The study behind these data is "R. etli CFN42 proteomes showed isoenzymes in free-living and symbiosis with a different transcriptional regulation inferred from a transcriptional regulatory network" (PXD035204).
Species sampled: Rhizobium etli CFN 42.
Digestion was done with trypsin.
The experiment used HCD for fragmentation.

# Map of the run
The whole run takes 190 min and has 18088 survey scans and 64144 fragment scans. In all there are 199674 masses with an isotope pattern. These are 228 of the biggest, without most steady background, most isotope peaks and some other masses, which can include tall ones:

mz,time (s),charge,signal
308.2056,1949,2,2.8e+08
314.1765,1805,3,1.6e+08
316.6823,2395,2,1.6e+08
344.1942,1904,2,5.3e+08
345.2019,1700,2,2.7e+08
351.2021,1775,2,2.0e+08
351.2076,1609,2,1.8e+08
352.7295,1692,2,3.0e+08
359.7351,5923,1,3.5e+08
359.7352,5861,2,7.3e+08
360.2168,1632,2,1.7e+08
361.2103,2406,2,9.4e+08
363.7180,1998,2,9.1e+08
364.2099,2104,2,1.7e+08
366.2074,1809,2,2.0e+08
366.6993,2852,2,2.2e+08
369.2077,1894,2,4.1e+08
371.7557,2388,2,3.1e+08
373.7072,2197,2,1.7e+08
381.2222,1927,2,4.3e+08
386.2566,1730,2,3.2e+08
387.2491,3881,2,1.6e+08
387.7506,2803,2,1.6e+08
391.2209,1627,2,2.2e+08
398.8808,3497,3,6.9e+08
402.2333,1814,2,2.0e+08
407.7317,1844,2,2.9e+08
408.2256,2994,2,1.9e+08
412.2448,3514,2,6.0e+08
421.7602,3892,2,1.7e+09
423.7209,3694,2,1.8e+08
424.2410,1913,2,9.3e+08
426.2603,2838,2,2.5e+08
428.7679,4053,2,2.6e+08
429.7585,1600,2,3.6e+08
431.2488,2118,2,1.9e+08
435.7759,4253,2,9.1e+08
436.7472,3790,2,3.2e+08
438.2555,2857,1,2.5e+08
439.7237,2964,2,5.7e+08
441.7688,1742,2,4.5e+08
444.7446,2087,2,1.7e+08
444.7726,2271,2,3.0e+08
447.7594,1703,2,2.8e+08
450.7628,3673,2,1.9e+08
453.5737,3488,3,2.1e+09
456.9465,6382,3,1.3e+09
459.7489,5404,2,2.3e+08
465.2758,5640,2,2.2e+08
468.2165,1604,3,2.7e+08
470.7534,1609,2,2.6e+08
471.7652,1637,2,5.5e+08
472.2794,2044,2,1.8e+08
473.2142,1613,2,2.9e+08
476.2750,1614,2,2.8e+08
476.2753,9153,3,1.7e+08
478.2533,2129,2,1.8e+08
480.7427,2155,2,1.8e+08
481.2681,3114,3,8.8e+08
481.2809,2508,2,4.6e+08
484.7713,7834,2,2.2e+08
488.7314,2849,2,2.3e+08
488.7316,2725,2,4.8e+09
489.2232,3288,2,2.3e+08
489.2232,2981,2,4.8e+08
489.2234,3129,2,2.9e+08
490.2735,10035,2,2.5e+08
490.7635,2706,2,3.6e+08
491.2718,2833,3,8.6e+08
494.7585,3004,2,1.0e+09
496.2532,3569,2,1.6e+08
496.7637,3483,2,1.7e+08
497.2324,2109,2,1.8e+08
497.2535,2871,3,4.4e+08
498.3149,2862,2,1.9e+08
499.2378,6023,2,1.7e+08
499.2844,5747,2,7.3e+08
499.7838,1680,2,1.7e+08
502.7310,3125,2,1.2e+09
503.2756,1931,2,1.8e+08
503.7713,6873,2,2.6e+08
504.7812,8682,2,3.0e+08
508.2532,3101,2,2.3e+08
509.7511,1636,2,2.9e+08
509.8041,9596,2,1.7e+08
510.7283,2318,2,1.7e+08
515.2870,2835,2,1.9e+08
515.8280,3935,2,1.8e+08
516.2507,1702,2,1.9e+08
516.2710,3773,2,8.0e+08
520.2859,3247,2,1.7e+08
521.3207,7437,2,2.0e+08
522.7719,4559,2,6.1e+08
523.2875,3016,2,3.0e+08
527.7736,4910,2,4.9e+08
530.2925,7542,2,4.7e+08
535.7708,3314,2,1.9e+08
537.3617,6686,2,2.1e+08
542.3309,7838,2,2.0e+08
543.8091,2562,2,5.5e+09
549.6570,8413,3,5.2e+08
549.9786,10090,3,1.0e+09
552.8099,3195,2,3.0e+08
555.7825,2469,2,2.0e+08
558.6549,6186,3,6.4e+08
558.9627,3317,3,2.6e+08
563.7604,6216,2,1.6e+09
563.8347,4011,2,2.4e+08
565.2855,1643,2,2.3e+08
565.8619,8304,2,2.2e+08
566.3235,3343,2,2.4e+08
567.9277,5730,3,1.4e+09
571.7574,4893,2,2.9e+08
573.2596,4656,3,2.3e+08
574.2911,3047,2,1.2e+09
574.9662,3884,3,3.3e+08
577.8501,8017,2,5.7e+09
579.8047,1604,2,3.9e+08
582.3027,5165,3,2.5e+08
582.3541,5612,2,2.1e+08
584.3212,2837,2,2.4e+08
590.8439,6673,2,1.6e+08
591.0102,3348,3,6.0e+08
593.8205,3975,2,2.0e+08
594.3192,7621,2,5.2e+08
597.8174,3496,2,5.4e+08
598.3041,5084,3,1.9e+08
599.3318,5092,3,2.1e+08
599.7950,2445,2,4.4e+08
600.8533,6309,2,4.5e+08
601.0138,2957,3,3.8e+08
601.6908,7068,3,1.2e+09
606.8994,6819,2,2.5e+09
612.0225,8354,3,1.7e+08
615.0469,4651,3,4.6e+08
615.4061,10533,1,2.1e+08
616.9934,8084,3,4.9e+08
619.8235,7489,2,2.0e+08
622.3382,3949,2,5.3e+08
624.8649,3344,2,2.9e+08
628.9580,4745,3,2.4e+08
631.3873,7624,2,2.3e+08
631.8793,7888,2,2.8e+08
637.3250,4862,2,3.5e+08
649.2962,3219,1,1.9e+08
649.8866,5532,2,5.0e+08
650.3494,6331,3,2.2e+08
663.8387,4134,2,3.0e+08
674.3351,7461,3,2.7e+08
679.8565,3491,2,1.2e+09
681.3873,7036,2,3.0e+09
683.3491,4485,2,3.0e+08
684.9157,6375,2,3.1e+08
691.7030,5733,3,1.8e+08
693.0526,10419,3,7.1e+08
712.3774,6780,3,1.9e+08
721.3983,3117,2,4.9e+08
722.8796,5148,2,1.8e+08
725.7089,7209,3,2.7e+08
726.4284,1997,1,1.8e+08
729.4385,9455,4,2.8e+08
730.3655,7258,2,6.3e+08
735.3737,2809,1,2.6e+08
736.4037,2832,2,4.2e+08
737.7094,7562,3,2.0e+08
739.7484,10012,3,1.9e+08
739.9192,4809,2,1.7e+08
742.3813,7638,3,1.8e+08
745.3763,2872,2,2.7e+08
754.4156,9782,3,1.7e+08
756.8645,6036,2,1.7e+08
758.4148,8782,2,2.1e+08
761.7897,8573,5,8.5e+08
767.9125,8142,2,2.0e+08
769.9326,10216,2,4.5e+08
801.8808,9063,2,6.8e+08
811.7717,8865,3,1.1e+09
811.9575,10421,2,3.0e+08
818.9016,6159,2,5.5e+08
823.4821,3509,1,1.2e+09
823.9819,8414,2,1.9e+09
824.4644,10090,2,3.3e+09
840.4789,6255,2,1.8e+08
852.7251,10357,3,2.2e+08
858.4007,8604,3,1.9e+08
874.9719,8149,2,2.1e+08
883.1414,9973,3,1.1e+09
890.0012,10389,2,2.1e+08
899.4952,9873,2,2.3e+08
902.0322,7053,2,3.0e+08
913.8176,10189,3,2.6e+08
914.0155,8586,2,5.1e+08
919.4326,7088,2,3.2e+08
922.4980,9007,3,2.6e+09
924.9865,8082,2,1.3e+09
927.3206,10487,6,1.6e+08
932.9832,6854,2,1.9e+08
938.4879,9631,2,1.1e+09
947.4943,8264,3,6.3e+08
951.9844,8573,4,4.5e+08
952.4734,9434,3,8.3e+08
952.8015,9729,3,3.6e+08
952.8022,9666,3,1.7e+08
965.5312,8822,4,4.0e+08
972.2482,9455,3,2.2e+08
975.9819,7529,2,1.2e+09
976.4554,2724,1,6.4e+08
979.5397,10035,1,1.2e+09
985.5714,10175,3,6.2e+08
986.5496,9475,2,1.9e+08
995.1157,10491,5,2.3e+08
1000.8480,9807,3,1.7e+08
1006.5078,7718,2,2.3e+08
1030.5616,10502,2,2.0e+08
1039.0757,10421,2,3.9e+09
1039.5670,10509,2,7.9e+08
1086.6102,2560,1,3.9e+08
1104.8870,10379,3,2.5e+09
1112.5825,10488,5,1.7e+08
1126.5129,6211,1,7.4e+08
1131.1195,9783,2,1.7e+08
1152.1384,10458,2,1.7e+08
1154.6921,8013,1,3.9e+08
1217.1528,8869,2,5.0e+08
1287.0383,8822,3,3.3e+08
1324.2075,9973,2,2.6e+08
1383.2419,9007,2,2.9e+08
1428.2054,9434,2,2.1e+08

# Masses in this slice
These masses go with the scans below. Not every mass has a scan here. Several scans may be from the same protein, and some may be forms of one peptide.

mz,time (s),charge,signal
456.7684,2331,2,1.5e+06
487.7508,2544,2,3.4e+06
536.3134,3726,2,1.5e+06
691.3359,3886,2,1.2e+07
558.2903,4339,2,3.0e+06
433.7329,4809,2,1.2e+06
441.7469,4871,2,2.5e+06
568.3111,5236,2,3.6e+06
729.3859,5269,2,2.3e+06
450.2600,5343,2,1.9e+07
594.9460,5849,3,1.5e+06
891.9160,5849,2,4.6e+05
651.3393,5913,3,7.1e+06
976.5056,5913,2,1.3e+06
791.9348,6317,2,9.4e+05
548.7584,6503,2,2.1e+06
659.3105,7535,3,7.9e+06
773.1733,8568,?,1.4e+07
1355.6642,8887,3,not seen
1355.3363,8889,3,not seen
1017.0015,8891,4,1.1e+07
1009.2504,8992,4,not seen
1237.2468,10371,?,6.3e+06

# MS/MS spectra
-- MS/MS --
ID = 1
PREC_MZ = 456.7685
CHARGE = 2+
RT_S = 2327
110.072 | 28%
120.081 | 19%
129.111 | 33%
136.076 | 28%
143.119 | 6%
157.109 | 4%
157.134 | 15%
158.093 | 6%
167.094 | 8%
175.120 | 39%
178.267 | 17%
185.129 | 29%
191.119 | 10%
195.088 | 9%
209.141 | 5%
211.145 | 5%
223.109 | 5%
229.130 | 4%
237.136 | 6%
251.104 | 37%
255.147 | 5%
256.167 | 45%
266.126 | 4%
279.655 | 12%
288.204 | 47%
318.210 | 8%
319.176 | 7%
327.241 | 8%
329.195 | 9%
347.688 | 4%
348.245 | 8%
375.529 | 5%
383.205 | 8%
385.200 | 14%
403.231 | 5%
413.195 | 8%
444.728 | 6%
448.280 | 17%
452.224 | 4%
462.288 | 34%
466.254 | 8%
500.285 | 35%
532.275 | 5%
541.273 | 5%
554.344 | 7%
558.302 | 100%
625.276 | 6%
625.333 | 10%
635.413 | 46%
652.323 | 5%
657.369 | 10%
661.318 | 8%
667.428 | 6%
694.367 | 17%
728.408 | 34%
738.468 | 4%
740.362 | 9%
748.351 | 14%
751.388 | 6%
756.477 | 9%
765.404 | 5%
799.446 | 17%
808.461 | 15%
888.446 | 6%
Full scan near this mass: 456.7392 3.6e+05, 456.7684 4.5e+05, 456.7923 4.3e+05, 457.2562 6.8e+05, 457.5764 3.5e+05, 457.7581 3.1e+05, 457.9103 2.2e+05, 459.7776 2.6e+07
What it could be:
1. IAAVPAQSR - 0.99
Source protein: Exported protein, TonB-dependent receptor protein (RHE_CH02695, Q2K6S0)
Annotation: {"175.120": "y1", "558.302": "y5", "279.655": "y5 2+", "657.369": "y6", "728.408": "y7", "799.446": "y8", "185.129": "b2", "256.167": "b3", "157.109": "y1-H2O", "158.093": "y1-NH3", "541.273": "y5-NH3", "157.134": "a2"}
Another precursor seems to contribute: RNVAIIAR (2+, m/z 456.79): b5 554.344, b6 667.428, b7 738.468, y7 756.477

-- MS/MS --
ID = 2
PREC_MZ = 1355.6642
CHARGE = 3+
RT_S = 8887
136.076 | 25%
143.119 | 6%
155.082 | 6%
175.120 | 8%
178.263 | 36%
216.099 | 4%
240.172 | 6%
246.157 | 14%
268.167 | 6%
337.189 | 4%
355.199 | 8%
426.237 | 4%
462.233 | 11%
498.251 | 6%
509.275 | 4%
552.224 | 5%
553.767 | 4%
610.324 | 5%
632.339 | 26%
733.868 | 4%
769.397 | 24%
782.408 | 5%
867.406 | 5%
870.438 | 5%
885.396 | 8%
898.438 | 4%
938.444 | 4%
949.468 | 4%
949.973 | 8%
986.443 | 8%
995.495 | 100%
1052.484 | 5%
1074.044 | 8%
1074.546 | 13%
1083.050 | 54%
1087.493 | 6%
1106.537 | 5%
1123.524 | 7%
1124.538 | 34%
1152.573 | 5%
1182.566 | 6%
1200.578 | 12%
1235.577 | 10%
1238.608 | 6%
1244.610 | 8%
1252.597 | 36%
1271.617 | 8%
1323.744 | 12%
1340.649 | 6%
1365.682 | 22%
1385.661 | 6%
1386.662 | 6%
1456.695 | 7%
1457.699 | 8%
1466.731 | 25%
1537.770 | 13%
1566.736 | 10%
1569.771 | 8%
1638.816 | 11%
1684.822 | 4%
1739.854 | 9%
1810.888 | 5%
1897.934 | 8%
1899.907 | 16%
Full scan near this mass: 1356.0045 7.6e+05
What it could be:
1. GIYPEGMHTTIANALNTDPGISATTATLQEPEHGLSEAR at M+1 - 0.85
Source protein: Trehalosemaltose utilization protein (thuAch, Q2K566)
Annotation: {"175.120": "y1", "246.157": "y2", "462.233": "y4", "632.339": "y6", "769.397": "y7", "898.438": "y8", "995.495": "y9", "498.251": "y9 2+", "1124.538": "y10", "1252.597": "y11", "1365.682": "y12", "1466.731": "y13", "733.868": "y13 2+", "1537.770": "y14", "1638.816": "y15", "1739.854": "y16", "870.438": "y16 2+", "1810.888": "y17", "1897.934": "y18", "949.468": "y18 2+", "1083.050": "y21 2+", "885.396": "b8", "986.443": "b9", "1087.493": "b10", "1200.578": "b11", "1271.617": "b12", "1385.661": "b13", "1456.695": "b14", "1569.771": "b15", "1899.907": "b18", "1106.537": "y10-H2O", "553.767": "y10-H2O 2+", "1235.577": "y11-NH3", "1074.044": "y21-H2O 2+", "1074.546": "y21-NH3 2+", "1182.566": "b11-H2O", "143.119": "a2", "155.082": "int PG", "216.099": "int NT", "268.167": "int PGI", "355.199": "int PGIS", "426.237": "int PGISA", "552.224": "int PEGMH", "136.076": "immonium Y", "949.973": "y18 2+ isotope", "1386.662": "b13 isotope", "1457.699": "b14 isotope"}

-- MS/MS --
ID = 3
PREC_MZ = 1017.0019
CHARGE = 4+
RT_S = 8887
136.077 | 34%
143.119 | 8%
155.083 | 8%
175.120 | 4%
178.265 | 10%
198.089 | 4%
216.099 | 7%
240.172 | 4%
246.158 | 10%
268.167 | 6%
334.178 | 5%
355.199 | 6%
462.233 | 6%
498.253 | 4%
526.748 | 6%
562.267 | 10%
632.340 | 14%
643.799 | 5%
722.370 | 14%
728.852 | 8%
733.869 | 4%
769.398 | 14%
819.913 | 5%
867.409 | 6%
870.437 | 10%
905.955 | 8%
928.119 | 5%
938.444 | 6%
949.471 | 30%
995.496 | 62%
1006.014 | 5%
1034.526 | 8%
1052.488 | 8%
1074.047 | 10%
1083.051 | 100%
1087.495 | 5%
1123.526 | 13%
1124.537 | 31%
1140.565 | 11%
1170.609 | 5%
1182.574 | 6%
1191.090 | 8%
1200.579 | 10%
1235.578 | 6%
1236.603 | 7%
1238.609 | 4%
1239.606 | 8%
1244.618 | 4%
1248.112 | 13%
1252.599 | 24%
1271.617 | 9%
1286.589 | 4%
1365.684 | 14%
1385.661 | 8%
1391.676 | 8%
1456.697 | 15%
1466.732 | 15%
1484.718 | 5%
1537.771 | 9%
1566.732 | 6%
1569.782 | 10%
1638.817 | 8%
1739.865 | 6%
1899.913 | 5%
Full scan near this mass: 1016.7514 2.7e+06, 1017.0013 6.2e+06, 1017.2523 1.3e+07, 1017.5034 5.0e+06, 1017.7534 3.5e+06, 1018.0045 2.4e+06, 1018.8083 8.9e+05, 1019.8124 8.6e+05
What it could be:
1. GIYPEGMHTTIANALNTDPGISATTATLQEPEHGLSEAR at M+1 - 0.99
Source protein: Trehalosemaltose utilization protein (thuAch, Q2K566)
Annotation: {"175.120": "y1", "246.158": "y2", "462.233": "y4", "632.340": "y6", "769.398": "y7", "995.496": "y9", "498.253": "y9 2+", "1124.537": "y10", "1252.599": "y11", "1365.684": "y12", "1466.732": "y13", "733.869": "y13 2+", "1537.771": "y14", "1638.817": "y15", "819.913": "y15 2+", "1739.865": "y16", "870.437": "y16 2+", "905.955": "y17 2+", "949.471": "y18 2+", "1006.014": "y19 2+", "1034.526": "y20 2+", "1083.051": "y21 2+", "722.370": "y21 3+", "1140.565": "y22 2+", "1191.090": "y23 2+", "1248.112": "y24 2+", "334.178": "b3", "1087.495": "b10", "1200.579": "b11", "1271.617": "b12", "1385.661": "b13", "1456.697": "b14", "728.852": "b14 2+", "1569.782": "b15", "1899.913": "b18", "1235.578": "y11-NH3", "1074.047": "y21-H2O 2+", "1239.606": "y24-NH3 2+", "1182.574": "b11-H2O", "143.119": "a2", "155.083": "int PG", "198.089": "int NT-H2O", "216.099": "int NT", "268.167": "int PGI", "355.199": "int PGIS", "136.077": "immonium Y"}

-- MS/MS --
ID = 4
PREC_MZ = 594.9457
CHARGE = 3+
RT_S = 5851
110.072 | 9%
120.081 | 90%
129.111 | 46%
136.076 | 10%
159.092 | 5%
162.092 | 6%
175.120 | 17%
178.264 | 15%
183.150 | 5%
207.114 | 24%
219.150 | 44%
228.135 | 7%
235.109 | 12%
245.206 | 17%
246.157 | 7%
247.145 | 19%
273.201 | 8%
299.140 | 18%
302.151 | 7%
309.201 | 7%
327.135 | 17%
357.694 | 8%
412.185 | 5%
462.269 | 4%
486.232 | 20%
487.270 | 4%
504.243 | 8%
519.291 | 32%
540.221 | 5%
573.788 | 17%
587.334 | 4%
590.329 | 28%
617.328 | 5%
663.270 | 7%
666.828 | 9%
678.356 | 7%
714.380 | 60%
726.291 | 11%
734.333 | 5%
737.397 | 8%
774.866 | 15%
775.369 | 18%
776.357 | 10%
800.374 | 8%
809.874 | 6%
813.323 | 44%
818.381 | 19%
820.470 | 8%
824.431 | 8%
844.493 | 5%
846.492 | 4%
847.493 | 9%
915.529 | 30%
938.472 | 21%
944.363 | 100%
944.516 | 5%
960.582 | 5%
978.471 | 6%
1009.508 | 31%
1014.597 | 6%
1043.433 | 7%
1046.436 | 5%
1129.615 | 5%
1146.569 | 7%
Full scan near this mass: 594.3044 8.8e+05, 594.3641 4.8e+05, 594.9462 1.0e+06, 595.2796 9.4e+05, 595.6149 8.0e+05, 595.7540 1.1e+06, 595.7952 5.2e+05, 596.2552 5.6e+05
What it could be:
1. FSTDWHANSFAGSTVR - 0.99
Source protein: Probable saccharide ABC transporter, ATP-binding protein (RHE_CH02028, Q2K8M4)
Annotation: {"175.120": "y1", "462.269": "y4", "519.291": "y5", "590.329": "y6", "737.397": "y7", "824.431": "y8", "938.472": "y9", "1009.508": "y10", "1146.569": "y11", "573.788": "y11 2+", "666.828": "y12 2+", "774.866": "y14 2+", "818.381": "y15 2+", "235.109": "b2", "1046.436": "b9", "809.874": "y15-NH3 2+", "207.114": "a2", "540.221": "int TDWH", "110.072": "immonium H", "120.081": "immonium F", "159.092": "immonium W", "775.369": "y14 2+ isotope"}

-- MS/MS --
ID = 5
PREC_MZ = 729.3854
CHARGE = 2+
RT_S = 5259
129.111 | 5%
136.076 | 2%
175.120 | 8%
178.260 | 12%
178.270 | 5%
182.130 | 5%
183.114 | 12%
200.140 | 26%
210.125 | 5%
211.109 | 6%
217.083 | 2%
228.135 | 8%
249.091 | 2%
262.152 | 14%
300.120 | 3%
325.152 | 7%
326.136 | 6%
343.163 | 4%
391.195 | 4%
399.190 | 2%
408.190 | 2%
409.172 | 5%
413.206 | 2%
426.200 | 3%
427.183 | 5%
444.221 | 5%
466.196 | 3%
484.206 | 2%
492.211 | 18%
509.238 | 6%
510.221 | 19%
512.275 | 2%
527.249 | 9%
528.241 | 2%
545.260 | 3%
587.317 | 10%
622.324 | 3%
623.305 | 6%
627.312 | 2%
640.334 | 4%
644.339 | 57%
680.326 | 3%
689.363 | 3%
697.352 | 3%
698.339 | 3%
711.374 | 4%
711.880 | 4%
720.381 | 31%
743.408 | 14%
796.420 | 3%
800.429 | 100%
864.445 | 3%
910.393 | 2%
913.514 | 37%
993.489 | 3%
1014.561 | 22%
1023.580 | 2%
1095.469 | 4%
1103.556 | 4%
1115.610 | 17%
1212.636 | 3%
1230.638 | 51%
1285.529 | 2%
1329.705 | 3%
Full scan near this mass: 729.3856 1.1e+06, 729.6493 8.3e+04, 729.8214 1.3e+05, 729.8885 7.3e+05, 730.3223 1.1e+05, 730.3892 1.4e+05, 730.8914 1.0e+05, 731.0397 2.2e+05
What it could be:
1. QVDTTIGVGPVESR - 0.99
Source protein: Hypothetical conserved protein (RHE_PE00124, Q2K0B6)
Annotation: {"175.120": "y1", "262.152": "y2", "391.195": "y3", "587.317": "y5", "644.339": "y6", "743.408": "y7", "800.429": "y8", "913.514": "y9", "1014.561": "y10", "1115.610": "y11", "1230.638": "y12", "1329.705": "y13", "228.135": "b2", "343.163": "b3", "545.260": "b5", "627.312": "y6-NH3", "1212.636": "y12-H2O", "210.125": "b2-H2O", "211.109": "b2-NH3", "325.152": "b3-H2O", "326.136": "b3-NH3", "426.200": "b4-H2O", "427.183": "b4-NH3", "527.249": "b5-H2O", "640.334": "b6-H2O", "697.352": "b7-H2O", "698.339": "b7-NH3", "796.420": "b8-H2O", "200.140": "a2", "720.381": "parent-H2O 2+", "217.083": "int DT", "413.206": "int PVES"}

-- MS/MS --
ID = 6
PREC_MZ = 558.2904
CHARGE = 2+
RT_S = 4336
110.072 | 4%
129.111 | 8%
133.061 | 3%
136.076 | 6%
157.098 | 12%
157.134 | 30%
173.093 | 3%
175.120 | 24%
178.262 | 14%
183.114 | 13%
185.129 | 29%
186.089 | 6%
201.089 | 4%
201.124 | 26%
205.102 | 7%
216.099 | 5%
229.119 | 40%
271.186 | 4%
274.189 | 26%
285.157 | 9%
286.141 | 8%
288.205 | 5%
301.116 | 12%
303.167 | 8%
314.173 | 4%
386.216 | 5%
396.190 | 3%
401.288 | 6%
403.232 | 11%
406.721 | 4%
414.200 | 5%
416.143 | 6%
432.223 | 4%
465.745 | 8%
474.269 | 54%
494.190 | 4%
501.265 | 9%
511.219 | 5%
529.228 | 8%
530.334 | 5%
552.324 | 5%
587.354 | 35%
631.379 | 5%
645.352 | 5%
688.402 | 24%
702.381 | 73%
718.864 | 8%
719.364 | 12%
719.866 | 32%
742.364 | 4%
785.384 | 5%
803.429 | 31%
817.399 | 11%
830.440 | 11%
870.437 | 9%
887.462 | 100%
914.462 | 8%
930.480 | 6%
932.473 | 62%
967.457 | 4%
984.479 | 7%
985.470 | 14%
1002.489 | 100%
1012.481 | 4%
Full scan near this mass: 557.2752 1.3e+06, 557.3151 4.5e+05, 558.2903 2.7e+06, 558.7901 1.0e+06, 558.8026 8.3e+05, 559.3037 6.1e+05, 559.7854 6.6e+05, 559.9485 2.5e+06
What it could be:
1. IDGQDIAEVR - 0.99
Source protein: Probable saccharide ABC transporter, ATP-binding protein (RHE_CH02028, Q2K8M4)
Annotation: {"175.120": "y1", "274.189": "y2", "403.232": "y3", "474.269": "y4", "587.354": "y5", "702.381": "y6", "830.440": "y7", "887.462": "y8", "1002.489": "y9", "229.119": "b2", "286.141": "b3", "414.200": "b4", "529.228": "b5", "406.721": "y7-H2O 2+", "870.437": "y8-NH3", "984.479": "y9-H2O", "985.470": "y9-NH3", "396.190": "b4-H2O", "511.219": "b5-H2O", "201.124": "a2", "173.093": "int AE-CO", "186.089": "int GQ", "201.089": "int AE", "301.116": "int DGQ", "416.143": "int DGQD"}
Another precursor seems to contribute: IAEDGTEIIR (2+, m/z 558.80): b2 185.129, y2 288.205, b3 314.173, y3 401.288, y4 530.334, y5 631.379, y6 688.402, y7 803.429, y8 932.473

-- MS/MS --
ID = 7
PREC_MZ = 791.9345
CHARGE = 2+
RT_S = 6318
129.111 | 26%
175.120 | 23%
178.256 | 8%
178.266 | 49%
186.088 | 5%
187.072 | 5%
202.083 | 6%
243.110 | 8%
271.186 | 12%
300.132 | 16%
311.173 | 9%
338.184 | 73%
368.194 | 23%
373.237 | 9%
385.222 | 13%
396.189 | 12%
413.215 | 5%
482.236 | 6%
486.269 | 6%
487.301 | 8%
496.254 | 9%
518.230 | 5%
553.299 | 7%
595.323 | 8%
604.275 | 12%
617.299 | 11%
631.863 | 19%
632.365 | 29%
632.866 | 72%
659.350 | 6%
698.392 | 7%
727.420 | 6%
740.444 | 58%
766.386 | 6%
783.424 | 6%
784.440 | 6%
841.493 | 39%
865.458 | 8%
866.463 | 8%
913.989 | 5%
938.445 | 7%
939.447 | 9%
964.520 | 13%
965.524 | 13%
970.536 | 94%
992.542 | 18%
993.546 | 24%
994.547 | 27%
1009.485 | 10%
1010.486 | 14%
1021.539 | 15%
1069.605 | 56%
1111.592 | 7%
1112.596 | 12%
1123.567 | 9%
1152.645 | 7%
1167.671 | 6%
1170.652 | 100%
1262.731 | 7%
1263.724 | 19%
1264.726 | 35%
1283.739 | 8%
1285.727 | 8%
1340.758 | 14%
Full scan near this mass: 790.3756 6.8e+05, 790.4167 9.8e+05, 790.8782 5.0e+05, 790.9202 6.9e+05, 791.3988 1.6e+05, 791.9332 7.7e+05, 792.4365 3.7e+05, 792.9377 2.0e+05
What it could be:
1. GGQGLTVETPAAAAAIR - 0.99
Source protein: Exported protein, TonB-dependent receptor protein (RHE_CH02695, Q2K6S0)
Annotation: {"175.120": "y1", "740.444": "y8", "841.493": "y9", "970.536": "y10", "1069.605": "y11", "1170.652": "y12", "1283.739": "y13", "1340.758": "y14", "243.110": "b3", "300.132": "b4", "413.215": "b5", "1152.645": "y12-H2O", "396.189": "b5-NH3", "496.254": "b6-H2O", "595.323": "b7-H2O", "385.222": "a5", "783.424": "parent-NH3 2+", "311.173": "int PAAA"}

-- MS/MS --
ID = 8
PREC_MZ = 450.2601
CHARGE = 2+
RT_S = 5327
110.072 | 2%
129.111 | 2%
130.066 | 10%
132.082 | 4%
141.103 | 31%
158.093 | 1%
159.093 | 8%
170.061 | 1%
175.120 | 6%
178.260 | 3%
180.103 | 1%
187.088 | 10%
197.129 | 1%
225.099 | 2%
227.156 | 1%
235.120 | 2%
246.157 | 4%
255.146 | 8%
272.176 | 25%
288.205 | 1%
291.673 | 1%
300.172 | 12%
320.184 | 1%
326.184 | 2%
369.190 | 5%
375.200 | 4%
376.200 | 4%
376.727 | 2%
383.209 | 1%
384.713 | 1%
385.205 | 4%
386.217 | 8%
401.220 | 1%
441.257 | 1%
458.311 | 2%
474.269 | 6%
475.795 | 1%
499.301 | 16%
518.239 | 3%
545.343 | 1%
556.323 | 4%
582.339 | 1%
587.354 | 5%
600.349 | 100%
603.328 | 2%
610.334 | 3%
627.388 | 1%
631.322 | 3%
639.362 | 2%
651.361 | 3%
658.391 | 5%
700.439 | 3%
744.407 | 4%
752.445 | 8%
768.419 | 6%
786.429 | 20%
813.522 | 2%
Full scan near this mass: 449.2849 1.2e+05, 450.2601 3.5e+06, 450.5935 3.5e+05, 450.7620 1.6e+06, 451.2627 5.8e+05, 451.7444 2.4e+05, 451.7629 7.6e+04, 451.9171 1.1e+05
What it could be:
1. LWTINPR - 0.99
Source protein: Trehalosemaltose utilization protein (thuAch, Q2K566)
Annotation: {"175.120": "y1", "272.176": "y2", "386.217": "y3", "499.301": "y4", "600.349": "y5", "786.429": "y6", "300.172": "b2", "401.220": "b3", "158.093": "y1-NH3", "255.146": "y2-NH3", "369.190": "y3-NH3", "582.339": "y5-H2O", "291.673": "y5-H2O 2+", "768.419": "y6-H2O", "384.713": "y6-H2O 2+", "385.205": "y6-NH3 2+", "383.209": "b3-H2O", "610.334": "b5-H2O", "441.257": "parent-H2O 2+", "159.093": "immonium W"}

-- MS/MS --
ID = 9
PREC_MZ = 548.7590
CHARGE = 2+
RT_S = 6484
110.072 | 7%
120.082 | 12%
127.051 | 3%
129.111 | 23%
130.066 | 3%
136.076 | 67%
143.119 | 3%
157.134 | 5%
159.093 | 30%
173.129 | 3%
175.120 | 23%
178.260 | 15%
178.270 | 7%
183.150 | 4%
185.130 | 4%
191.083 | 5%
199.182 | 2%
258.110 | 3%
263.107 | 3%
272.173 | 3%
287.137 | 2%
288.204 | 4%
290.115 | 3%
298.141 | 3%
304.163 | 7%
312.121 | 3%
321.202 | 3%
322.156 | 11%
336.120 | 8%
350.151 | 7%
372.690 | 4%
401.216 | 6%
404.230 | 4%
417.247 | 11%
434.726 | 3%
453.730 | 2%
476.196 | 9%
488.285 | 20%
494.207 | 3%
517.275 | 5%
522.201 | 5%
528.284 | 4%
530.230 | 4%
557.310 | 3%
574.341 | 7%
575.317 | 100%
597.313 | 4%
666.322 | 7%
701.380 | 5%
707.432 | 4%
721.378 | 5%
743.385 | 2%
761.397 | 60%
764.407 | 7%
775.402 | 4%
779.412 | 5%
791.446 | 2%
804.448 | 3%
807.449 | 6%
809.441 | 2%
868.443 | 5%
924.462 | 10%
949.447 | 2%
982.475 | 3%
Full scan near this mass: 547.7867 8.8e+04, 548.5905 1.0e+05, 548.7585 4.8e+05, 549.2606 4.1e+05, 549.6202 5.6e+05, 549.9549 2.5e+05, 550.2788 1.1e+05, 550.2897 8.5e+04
What it could be:
1. GDYWSALER - 0.99
Source protein: Hypothetical conserved protein (RHE_PE00124, Q2K0B6)
Annotation: {"175.120": "y1", "304.163": "y2", "417.247": "y3", "488.285": "y4", "575.317": "y5", "761.397": "y6", "924.462": "y7", "336.120": "b3", "522.201": "b4", "287.137": "y2-NH3", "557.310": "y5-H2O", "743.385": "y6-H2O", "372.690": "y6-NH3 2+", "453.730": "y7-H2O 2+", "494.207": "a4", "157.134": "int AL-CO", "185.130": "int AL", "322.156": "int YW-CO", "350.151": "int YW", "136.076": "immonium Y", "159.093": "immonium W"}

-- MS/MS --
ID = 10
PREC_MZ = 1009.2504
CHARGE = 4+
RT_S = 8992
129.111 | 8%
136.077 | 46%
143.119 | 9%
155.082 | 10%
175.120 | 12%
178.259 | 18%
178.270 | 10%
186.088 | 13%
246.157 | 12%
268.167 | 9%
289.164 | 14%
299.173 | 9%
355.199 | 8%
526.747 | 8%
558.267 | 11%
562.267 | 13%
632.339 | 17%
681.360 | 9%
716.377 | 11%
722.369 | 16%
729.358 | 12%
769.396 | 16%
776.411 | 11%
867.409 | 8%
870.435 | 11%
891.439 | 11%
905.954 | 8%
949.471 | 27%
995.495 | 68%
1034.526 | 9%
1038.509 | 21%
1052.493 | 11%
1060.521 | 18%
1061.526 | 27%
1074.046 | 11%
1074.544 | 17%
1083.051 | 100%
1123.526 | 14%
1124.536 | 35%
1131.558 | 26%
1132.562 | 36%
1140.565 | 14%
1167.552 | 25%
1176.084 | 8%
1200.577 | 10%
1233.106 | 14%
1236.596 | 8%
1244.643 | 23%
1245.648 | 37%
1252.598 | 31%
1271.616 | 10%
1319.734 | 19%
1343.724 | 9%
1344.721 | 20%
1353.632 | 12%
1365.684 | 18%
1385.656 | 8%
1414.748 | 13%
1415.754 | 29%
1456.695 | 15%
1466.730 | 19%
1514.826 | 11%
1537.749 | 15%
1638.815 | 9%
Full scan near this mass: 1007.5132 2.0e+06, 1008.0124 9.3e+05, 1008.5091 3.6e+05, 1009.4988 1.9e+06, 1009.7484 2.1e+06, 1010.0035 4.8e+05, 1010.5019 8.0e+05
What it could be:
1. GIYPEGMHTTIANALNADPGISATTATLQEPEHGLSEAR - 0.99
Source protein: a variant or close relative of Trehalosemaltose utilization protein (thuAch, Q2K566)
Annotation: {"175.120": "y1", "246.157": "y2", "632.339": "y6", "769.396": "y7", "995.495": "y9", "1124.536": "y10", "1252.598": "y11", "1365.684": "y12", "1466.730": "y13", "1638.815": "y15", "870.435": "y16 2+", "905.954": "y17 2+", "949.471": "y18 2+", "1034.526": "y20 2+", "1083.051": "y21 2+", "722.369": "y21 3+", "1140.565": "y22 2+", "1176.084": "y23 2+", "1233.106": "y24 2+", "1200.577": "b11", "1271.616": "b12", "1385.656": "b13", "1456.695": "b14", "1074.046": "y21-H2O 2+", "1074.544": "y21-NH3 2+", "1131.558": "y22-H2O 2+", "1060.521": "b21-NH3 2+", "143.119": "a2", "155.082": "int PG", "186.088": "int AN", "268.167": "int PGI", "299.173": "int IAN", "355.199": "int PGIS", "136.077": "immonium Y"}

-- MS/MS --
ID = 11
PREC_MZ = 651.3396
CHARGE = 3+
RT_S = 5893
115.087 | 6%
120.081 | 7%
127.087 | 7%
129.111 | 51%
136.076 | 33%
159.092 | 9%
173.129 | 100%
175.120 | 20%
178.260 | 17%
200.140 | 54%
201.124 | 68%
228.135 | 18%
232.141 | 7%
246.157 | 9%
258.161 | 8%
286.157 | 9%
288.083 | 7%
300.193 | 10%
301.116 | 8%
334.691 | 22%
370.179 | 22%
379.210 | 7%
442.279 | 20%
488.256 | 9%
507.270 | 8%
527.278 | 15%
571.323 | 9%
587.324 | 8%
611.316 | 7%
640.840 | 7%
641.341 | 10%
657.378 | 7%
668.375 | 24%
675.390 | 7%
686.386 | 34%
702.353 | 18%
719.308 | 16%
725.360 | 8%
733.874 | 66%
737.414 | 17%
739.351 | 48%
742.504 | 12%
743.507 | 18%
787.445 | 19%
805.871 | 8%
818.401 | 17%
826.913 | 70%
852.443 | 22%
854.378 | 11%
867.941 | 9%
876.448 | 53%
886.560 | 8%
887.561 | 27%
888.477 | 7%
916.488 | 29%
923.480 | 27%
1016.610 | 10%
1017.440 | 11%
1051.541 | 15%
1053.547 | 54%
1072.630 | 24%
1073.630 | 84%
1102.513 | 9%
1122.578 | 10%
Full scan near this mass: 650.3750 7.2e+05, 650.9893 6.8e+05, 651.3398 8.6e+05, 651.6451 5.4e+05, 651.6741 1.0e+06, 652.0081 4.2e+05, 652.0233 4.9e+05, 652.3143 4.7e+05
What it could be:
1. TVVWGENIHENTNAIVR - 0.99
Source protein: Trehalosemaltose utilization protein (thuAch, Q2K566)
Annotation: {"175.120": "y1", "787.445": "y7", "916.488": "y8", "1053.547": "y9", "527.278": "y9 2+", "640.840": "y11 2+", "733.874": "y13 2+", "826.913": "y14 2+", "876.448": "y15 2+", "201.124": "b2", "300.193": "b3", "725.360": "y13-NH3 2+", "818.401": "y14-NH3 2+", "867.941": "y15-NH3 2+", "173.129": "a2", "200.140": "int NI-CO", "228.135": "int NI", "258.161": "int VW-CO", "286.157": "int VW", "301.116": "int GEN", "159.092": "immonium W", "641.341": "y11 2+ isotope"}

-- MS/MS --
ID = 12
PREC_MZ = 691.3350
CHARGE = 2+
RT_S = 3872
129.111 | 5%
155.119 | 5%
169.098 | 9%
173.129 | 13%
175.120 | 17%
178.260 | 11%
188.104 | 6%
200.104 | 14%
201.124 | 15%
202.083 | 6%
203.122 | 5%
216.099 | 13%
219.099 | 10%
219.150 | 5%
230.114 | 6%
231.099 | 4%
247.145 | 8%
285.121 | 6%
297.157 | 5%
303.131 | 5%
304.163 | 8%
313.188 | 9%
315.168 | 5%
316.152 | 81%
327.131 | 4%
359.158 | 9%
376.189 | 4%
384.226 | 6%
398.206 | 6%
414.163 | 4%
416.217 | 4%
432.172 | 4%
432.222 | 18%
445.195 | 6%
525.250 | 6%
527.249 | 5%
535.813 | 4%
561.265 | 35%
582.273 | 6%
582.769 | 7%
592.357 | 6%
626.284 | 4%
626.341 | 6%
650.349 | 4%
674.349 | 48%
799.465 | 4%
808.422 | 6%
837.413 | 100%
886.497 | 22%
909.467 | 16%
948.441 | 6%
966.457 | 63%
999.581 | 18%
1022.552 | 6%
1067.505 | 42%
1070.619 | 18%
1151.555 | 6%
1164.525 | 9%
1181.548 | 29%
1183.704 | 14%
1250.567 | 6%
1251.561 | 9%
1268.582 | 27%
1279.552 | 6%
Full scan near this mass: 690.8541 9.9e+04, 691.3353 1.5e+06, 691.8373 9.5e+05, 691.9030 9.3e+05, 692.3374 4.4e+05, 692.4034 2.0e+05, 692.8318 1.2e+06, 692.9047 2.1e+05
What it could be:
1. LSNTEYLEQER - 0.99
Source protein: Probable amino acid ABC transporter, substrate-binding protein (RHE_CH01465, Q2KA68)
Annotation: {"175.120": "y1", "304.163": "y2", "432.222": "y3", "561.265": "y4", "674.349": "y5", "837.413": "y6", "966.457": "y7", "1067.505": "y8", "1181.548": "y9", "1268.582": "y10", "201.124": "b2", "315.168": "b3", "416.217": "b4", "948.441": "y7-H2O", "525.250": "y8-H2O 2+", "1164.525": "y9-NH3", "582.273": "y9-H2O 2+", "582.769": "y9-NH3 2+", "1250.567": "y10-H2O", "1251.561": "y10-NH3", "626.284": "y10-NH3 2+", "297.157": "b3-H2O", "398.206": "b4-H2O", "527.249": "b5-H2O", "173.129": "a2", "188.104": "int NT-CO", "202.083": "int SN", "216.099": "int NT", "231.099": "int TE", "285.121": "int SNT-H2O", "303.131": "int SNT", "432.172": "int SNTE"}

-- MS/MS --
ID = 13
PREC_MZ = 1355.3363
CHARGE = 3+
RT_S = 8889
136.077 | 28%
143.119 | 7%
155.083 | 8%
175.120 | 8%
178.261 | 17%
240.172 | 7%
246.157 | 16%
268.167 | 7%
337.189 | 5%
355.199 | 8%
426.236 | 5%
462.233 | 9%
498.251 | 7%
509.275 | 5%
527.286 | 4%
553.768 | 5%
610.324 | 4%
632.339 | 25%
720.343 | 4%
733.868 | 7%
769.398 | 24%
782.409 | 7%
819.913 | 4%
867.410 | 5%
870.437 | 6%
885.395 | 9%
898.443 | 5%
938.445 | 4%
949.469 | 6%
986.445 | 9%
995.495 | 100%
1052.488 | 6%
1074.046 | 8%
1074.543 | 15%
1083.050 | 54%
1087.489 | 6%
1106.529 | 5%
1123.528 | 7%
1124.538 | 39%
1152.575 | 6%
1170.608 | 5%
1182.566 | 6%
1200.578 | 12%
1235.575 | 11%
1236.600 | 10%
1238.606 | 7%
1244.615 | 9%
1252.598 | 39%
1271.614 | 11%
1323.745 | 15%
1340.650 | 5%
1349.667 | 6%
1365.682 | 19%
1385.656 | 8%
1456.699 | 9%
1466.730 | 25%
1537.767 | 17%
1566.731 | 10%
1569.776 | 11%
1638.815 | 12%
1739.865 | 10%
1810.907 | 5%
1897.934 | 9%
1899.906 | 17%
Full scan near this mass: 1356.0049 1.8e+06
What it could be:
1. GIYPEGMHTTIANALNTDPGISATTATLQEPEHGLSEAR - 0.99
Source protein: Trehalosemaltose utilization protein (thuAch, Q2K566)
Annotation: {"175.120": "y1", "246.157": "y2", "462.233": "y4", "632.339": "y6", "769.398": "y7", "898.443": "y8", "995.495": "y9", "498.251": "y9 2+", "1124.538": "y10", "1252.598": "y11", "1365.682": "y12", "1466.730": "y13", "733.868": "y13 2+", "1537.767": "y14", "1638.815": "y15", "819.913": "y15 2+", "1739.865": "y16", "870.437": "y16 2+", "1810.907": "y17", "1897.934": "y18", "949.469": "y18 2+", "1083.050": "y21 2+", "885.395": "b8", "986.445": "b9", "1087.489": "b10", "1200.578": "b11", "1271.614": "b12", "1385.656": "b13", "1456.699": "b14", "1569.776": "b15", "1899.906": "b18", "1106.529": "y10-H2O", "553.768": "y10-H2O 2+", "1235.575": "y11-NH3", "1074.046": "y21-H2O 2+", "1074.543": "y21-NH3 2+", "1182.566": "b11-H2O", "720.343": "b14-NH3 2+", "143.119": "a2", "1349.667": "parent-NH3 3+", "155.083": "int PG", "268.167": "int PGI", "355.199": "int PGIS", "426.236": "int PGISA", "527.286": "int PGISAT", "136.077": "immonium Y"}

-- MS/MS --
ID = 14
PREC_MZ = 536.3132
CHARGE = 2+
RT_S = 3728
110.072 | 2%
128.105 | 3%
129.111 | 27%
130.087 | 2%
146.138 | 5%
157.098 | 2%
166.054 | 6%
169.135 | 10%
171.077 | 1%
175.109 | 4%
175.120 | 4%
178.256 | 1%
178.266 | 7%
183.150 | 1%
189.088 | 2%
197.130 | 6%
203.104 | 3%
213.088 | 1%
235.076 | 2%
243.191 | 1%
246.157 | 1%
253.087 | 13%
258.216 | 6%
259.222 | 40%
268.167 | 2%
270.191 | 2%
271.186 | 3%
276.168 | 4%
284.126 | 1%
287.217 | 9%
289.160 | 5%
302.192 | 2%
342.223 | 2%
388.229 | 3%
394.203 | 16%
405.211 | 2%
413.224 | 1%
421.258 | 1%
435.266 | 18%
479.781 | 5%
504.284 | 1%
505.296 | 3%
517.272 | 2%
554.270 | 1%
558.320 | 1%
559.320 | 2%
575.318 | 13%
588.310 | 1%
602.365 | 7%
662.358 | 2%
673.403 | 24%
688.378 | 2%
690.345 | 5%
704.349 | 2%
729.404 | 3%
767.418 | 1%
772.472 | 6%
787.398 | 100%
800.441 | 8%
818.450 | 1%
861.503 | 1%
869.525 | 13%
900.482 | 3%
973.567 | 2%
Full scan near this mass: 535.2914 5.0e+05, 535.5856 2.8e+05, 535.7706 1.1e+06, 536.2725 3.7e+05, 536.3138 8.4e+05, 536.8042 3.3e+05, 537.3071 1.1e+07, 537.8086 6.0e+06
What it could be:
1. TTPVAGSVIAR - 0.99
Source protein: Exported protein, TonB-dependent receptor protein (RHE_CH02695, Q2K6S0)
Annotation: {"175.120": "y1", "246.157": "y2", "602.365": "y6", "673.403": "y7", "772.472": "y8", "869.525": "y9", "435.266": "y9 2+", "203.104": "b2", "175.109": "a2"}

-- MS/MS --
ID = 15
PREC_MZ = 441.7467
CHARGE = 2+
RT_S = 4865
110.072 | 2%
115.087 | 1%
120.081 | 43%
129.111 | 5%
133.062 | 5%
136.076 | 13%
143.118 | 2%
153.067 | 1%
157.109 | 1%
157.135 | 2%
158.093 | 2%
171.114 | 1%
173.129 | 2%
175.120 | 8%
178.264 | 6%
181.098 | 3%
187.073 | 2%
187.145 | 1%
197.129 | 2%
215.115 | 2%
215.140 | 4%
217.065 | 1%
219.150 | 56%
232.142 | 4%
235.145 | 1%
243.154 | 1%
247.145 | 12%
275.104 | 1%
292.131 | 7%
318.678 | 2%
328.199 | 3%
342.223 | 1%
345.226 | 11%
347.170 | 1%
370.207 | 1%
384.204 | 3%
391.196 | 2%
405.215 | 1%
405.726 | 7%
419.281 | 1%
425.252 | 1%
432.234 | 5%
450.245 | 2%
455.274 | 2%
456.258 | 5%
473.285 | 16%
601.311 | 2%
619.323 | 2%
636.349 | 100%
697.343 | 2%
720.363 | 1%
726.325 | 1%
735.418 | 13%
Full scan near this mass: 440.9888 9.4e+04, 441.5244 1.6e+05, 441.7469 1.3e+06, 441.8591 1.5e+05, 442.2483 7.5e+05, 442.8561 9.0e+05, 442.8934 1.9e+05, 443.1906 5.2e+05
What it could be:
1. FVYQLGR - 0.99
Source protein: Hypothetical conserved protein (RHE_PE00124, Q2K0B6)
Annotation: {"175.120": "y1", "232.142": "y2", "345.226": "y3", "473.285": "y4", "636.349": "y5", "318.678": "y5 2+", "735.418": "y6", "247.145": "b2", "157.109": "y1-H2O", "158.093": "y1-NH3", "215.115": "y2-NH3", "328.199": "y3-NH3", "455.274": "y4-H2O", "456.258": "y4-NH3", "619.323": "y5-NH3", "219.150": "a2", "143.118": "int LG-CO", "171.114": "int LG", "292.131": "int YQ", "405.215": "int YQL", "120.081": "immonium F", "136.076": "immonium Y"}

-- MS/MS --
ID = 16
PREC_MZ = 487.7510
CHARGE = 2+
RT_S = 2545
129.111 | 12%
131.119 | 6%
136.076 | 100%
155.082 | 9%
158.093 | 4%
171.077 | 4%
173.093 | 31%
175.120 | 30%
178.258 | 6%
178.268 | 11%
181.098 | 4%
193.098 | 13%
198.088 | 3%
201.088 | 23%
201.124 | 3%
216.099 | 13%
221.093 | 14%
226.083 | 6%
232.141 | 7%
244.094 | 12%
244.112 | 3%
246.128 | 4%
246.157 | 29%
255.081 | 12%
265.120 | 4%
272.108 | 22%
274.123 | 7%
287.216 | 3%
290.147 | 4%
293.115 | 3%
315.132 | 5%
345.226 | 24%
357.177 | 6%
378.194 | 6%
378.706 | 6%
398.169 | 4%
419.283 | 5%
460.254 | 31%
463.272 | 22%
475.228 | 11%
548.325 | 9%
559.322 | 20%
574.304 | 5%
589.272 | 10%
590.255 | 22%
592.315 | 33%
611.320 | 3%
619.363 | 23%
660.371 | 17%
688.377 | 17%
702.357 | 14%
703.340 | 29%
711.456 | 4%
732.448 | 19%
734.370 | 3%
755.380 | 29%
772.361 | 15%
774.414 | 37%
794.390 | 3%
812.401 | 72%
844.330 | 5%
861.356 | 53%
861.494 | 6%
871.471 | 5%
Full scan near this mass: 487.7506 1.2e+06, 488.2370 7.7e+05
What it could be:
1. AENTVDIGR - 0.99
Source protein: Exported protein, TonB-dependent receptor protein (RHE_CH02695, Q2K6S0)
Annotation: {"175.120": "y1", "232.141": "y2", "345.226": "y3", "460.254": "y4", "559.322": "y5", "660.371": "y6", "774.414": "y7", "201.088": "b2", "315.132": "b3", "158.093": "y1-NH3", "378.706": "y7-H2O 2+", "398.169": "b4-H2O", "173.093": "a2"}

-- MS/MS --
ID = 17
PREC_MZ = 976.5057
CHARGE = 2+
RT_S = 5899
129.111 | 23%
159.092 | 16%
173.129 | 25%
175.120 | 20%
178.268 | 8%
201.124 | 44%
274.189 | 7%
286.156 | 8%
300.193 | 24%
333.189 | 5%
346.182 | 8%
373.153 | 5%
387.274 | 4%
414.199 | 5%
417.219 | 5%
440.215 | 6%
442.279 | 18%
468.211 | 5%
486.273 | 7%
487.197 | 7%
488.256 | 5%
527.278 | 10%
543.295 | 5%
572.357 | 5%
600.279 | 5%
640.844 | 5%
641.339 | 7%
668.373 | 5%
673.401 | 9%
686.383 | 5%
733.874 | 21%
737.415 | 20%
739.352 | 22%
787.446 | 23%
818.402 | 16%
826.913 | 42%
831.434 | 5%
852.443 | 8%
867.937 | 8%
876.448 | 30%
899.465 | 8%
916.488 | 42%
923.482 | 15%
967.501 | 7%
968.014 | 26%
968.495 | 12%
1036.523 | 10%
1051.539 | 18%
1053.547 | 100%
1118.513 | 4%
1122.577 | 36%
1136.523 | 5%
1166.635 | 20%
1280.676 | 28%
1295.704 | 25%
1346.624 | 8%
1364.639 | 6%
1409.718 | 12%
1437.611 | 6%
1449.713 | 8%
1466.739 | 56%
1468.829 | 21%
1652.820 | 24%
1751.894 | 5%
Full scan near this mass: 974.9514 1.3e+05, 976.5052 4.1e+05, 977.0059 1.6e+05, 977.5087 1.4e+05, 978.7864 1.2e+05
The same neutral mass as scan 11, in a different charge state and at about the same time. Shared peaks include scan 11's y7, y8, y9, y9 2+, y11 2+, y13 2+, y14 2+ and y15 2+.
What it could be:
1. TVVWGENIHENTNAIVR - 0.99
Source protein: Trehalosemaltose utilization protein (thuAch, Q2K566)
Annotation: {"175.120": "y1", "274.189": "y2", "387.274": "y3", "572.357": "y5", "673.401": "y6", "787.446": "y7", "916.488": "y8", "1053.547": "y9", "527.278": "y9 2+", "1166.635": "y10", "1280.676": "y11", "640.844": "y11 2+", "1409.718": "y12", "1466.739": "y13", "733.874": "y13 2+", "1652.820": "y14", "826.913": "y14 2+", "1751.894": "y15", "876.448": "y15 2+", "201.124": "b2", "300.193": "b3", "486.273": "b4", "543.295": "b5", "899.465": "b8", "1036.523": "b9", "1449.713": "y13-NH3", "818.402": "y14-NH3 2+", "867.937": "y15-NH3 2+", "173.129": "a2", "967.501": "parent-H2O 2+", "286.156": "int VW", "373.153": "int WGE", "414.199": "int GENI", "487.197": "int WGEN", "159.092": "immonium W"}

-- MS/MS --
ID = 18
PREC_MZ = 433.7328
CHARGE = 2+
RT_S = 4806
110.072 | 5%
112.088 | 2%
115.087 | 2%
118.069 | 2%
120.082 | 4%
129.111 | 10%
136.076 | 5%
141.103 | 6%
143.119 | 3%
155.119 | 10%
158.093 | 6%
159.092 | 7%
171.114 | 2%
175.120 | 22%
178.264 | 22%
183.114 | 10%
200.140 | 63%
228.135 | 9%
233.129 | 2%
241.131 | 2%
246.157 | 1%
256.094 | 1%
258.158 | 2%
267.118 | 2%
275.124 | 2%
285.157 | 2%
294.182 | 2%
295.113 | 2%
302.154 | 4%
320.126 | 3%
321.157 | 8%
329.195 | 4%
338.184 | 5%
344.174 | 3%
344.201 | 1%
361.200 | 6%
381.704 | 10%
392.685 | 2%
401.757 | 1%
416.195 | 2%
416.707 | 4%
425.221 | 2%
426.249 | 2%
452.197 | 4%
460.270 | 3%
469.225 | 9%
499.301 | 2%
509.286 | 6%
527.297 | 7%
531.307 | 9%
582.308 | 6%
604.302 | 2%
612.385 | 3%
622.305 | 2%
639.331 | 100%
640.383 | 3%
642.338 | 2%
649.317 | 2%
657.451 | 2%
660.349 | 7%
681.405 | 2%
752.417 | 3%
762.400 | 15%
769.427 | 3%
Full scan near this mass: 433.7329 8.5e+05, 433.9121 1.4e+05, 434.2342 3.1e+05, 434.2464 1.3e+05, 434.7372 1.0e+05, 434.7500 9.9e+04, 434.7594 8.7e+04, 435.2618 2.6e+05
What it could be:
1. NIGLMYR - 0.99
Source protein: Hypothetical conserved protein (RHE_PE00124, Q2K0B6)
Annotation: {"175.120": "y1", "338.184": "y2", "469.225": "y3", "582.308": "y4", "639.331": "y5", "752.417": "y6", "228.135": "b2", "285.157": "b3", "158.093": "y1-NH3", "321.157": "y2-NH3", "452.197": "y3-NH3", "622.305": "y5-NH3", "200.140": "a2", "425.221": "parent-NH3 2+", "143.119": "int IG-CO", "171.114": "int IG", "267.118": "int MY-CO", "295.113": "int MY", "302.154": "int GLM", "112.088": "immonium R-NH3", "136.076": "immonium Y"}
Another precursor seems to contribute: TRPATLEAVWR (3+, m/z 433.91): b2 258.158, y2 361.200, b4 426.249, y3 460.270, b5 527.297, y4 531.307, b6 640.383, y5 660.349, b7 769.427

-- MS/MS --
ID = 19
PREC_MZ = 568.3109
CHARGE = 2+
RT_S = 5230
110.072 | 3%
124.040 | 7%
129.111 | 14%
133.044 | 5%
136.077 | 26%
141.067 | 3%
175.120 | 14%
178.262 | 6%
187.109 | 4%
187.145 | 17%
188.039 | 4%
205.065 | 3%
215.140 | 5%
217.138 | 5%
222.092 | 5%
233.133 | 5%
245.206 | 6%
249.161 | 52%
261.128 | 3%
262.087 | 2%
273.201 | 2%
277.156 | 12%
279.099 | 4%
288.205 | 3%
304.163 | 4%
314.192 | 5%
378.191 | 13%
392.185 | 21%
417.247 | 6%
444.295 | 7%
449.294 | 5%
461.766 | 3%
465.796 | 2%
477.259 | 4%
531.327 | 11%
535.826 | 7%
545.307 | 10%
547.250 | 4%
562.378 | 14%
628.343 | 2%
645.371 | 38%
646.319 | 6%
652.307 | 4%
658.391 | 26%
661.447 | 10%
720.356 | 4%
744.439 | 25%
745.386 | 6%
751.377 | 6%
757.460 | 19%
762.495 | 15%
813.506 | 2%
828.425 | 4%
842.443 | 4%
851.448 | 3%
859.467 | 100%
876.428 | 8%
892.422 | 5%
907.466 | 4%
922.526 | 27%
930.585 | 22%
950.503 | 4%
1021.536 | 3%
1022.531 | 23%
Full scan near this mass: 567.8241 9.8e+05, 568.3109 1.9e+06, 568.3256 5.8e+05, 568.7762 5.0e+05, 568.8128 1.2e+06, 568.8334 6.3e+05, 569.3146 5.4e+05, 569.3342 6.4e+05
What it could be:
1. LYDVNSGVIR - 0.99
Source protein: Probable saccharide ABC transporter, ATP-binding protein (RHE_CH02028, Q2K8M4)
Annotation: {"175.120": "y1", "288.205": "y2", "444.295": "y4", "531.327": "y5", "645.371": "y6", "744.439": "y7", "859.467": "y8", "1022.531": "y9", "277.156": "b2", "392.185": "b3", "628.343": "y6-NH3", "842.443": "y8-NH3", "249.161": "a2", "279.099": "int YD", "136.077": "immonium Y"}

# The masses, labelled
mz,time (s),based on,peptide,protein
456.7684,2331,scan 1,IAAVPAQSR,"Exported protein, TonB-dependent receptor protein (Q2K6S0)"
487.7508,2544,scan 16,AENTVDIGR,"Exported protein, TonB-dependent receptor protein (Q2K6S0)"
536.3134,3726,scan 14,TTPVAGSVIAR,"Exported protein, TonB-dependent receptor protein (Q2K6S0)"
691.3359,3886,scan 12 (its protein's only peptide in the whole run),LSNTEYLEQER,"Probable amino acid ABC transporter, substrate-binding protein (Q2KA68) (rests on one peptide)"
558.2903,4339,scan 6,IDGQDIAEVR,"Probable saccharide ABC transporter, ATP-binding protein (Q2K8M4)"
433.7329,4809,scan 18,NIGLMYR,Hypothetical conserved protein (Q2K0B6)
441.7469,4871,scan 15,FVYQLGR,Hypothetical conserved protein (Q2K0B6)
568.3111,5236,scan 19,LYDVNSGVIR,"Probable saccharide ABC transporter, ATP-binding protein (Q2K8M4)"
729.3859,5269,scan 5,QVDTTIGVGPVESR,Hypothetical conserved protein (Q2K0B6)
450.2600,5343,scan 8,LWTINPR,thuAch
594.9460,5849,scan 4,FSTDWHANSFAGSTVR,"Probable saccharide ABC transporter, ATP-binding protein (Q2K8M4)"
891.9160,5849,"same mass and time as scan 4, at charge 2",FSTDWHANSFAGSTVR,"Probable saccharide ABC transporter, ATP-binding protein (Q2K8M4)"
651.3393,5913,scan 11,TVVWGENIHENTNAIVR,thuAch
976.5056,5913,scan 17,TVVWGENIHENTNAIVR,thuAch
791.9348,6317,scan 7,GGQGLTVETPAAAAAIR,"Exported protein, TonB-dependent receptor protein (Q2K6S0)"
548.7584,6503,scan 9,GDYWSALER,Hypothetical conserved protein (Q2K0B6)
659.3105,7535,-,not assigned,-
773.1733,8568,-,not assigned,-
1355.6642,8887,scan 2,GIYPEGMHTTIANALNTDPGISATTATLQEPEHGLSEAR at M+1,thuAch
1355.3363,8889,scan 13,GIYPEGMHTTIANALNTDPGISATTATLQEPEHGLSEAR,thuAch
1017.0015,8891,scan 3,GIYPEGMHTTIANALNTDPGISATTATLQEPEHGLSEAR at M+1,thuAch
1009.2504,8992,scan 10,GIYPEGMHTTIANALNADPGISATTATLQEPEHGLSEAR,a variant or close relative of thuAch
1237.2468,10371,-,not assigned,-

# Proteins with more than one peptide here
- Scans 1, 7, 14 and 16: 4 peptides of Exported protein, TonB-dependent receptor protein (RHE_CH02695, Q2K6S0). These scans cover residues 34-44, 126-142, 233-241 and 958-966 of its 1239 residues.
- Scans 2, 3, 8, 10, 11, 13 and 17: 4 peptides of Trehalosemaltose utilization protein (thuAch, Q2K566) or of its close relatives.
- Scans 4, 6 and 19: 3 peptides of Probable saccharide ABC transporter, ATP-binding protein (RHE_CH02028, Q2K8M4). These scans cover residues 115-130 and 399-418 of its 596 residues.
- Scans 5, 9, 15 and 18: 4 peptides of Hypothetical conserved protein (RHE_PE00124, Q2K0B6). These scans cover residues 408-421, 548-554, 727-733 and 756-764 of its 862 residues.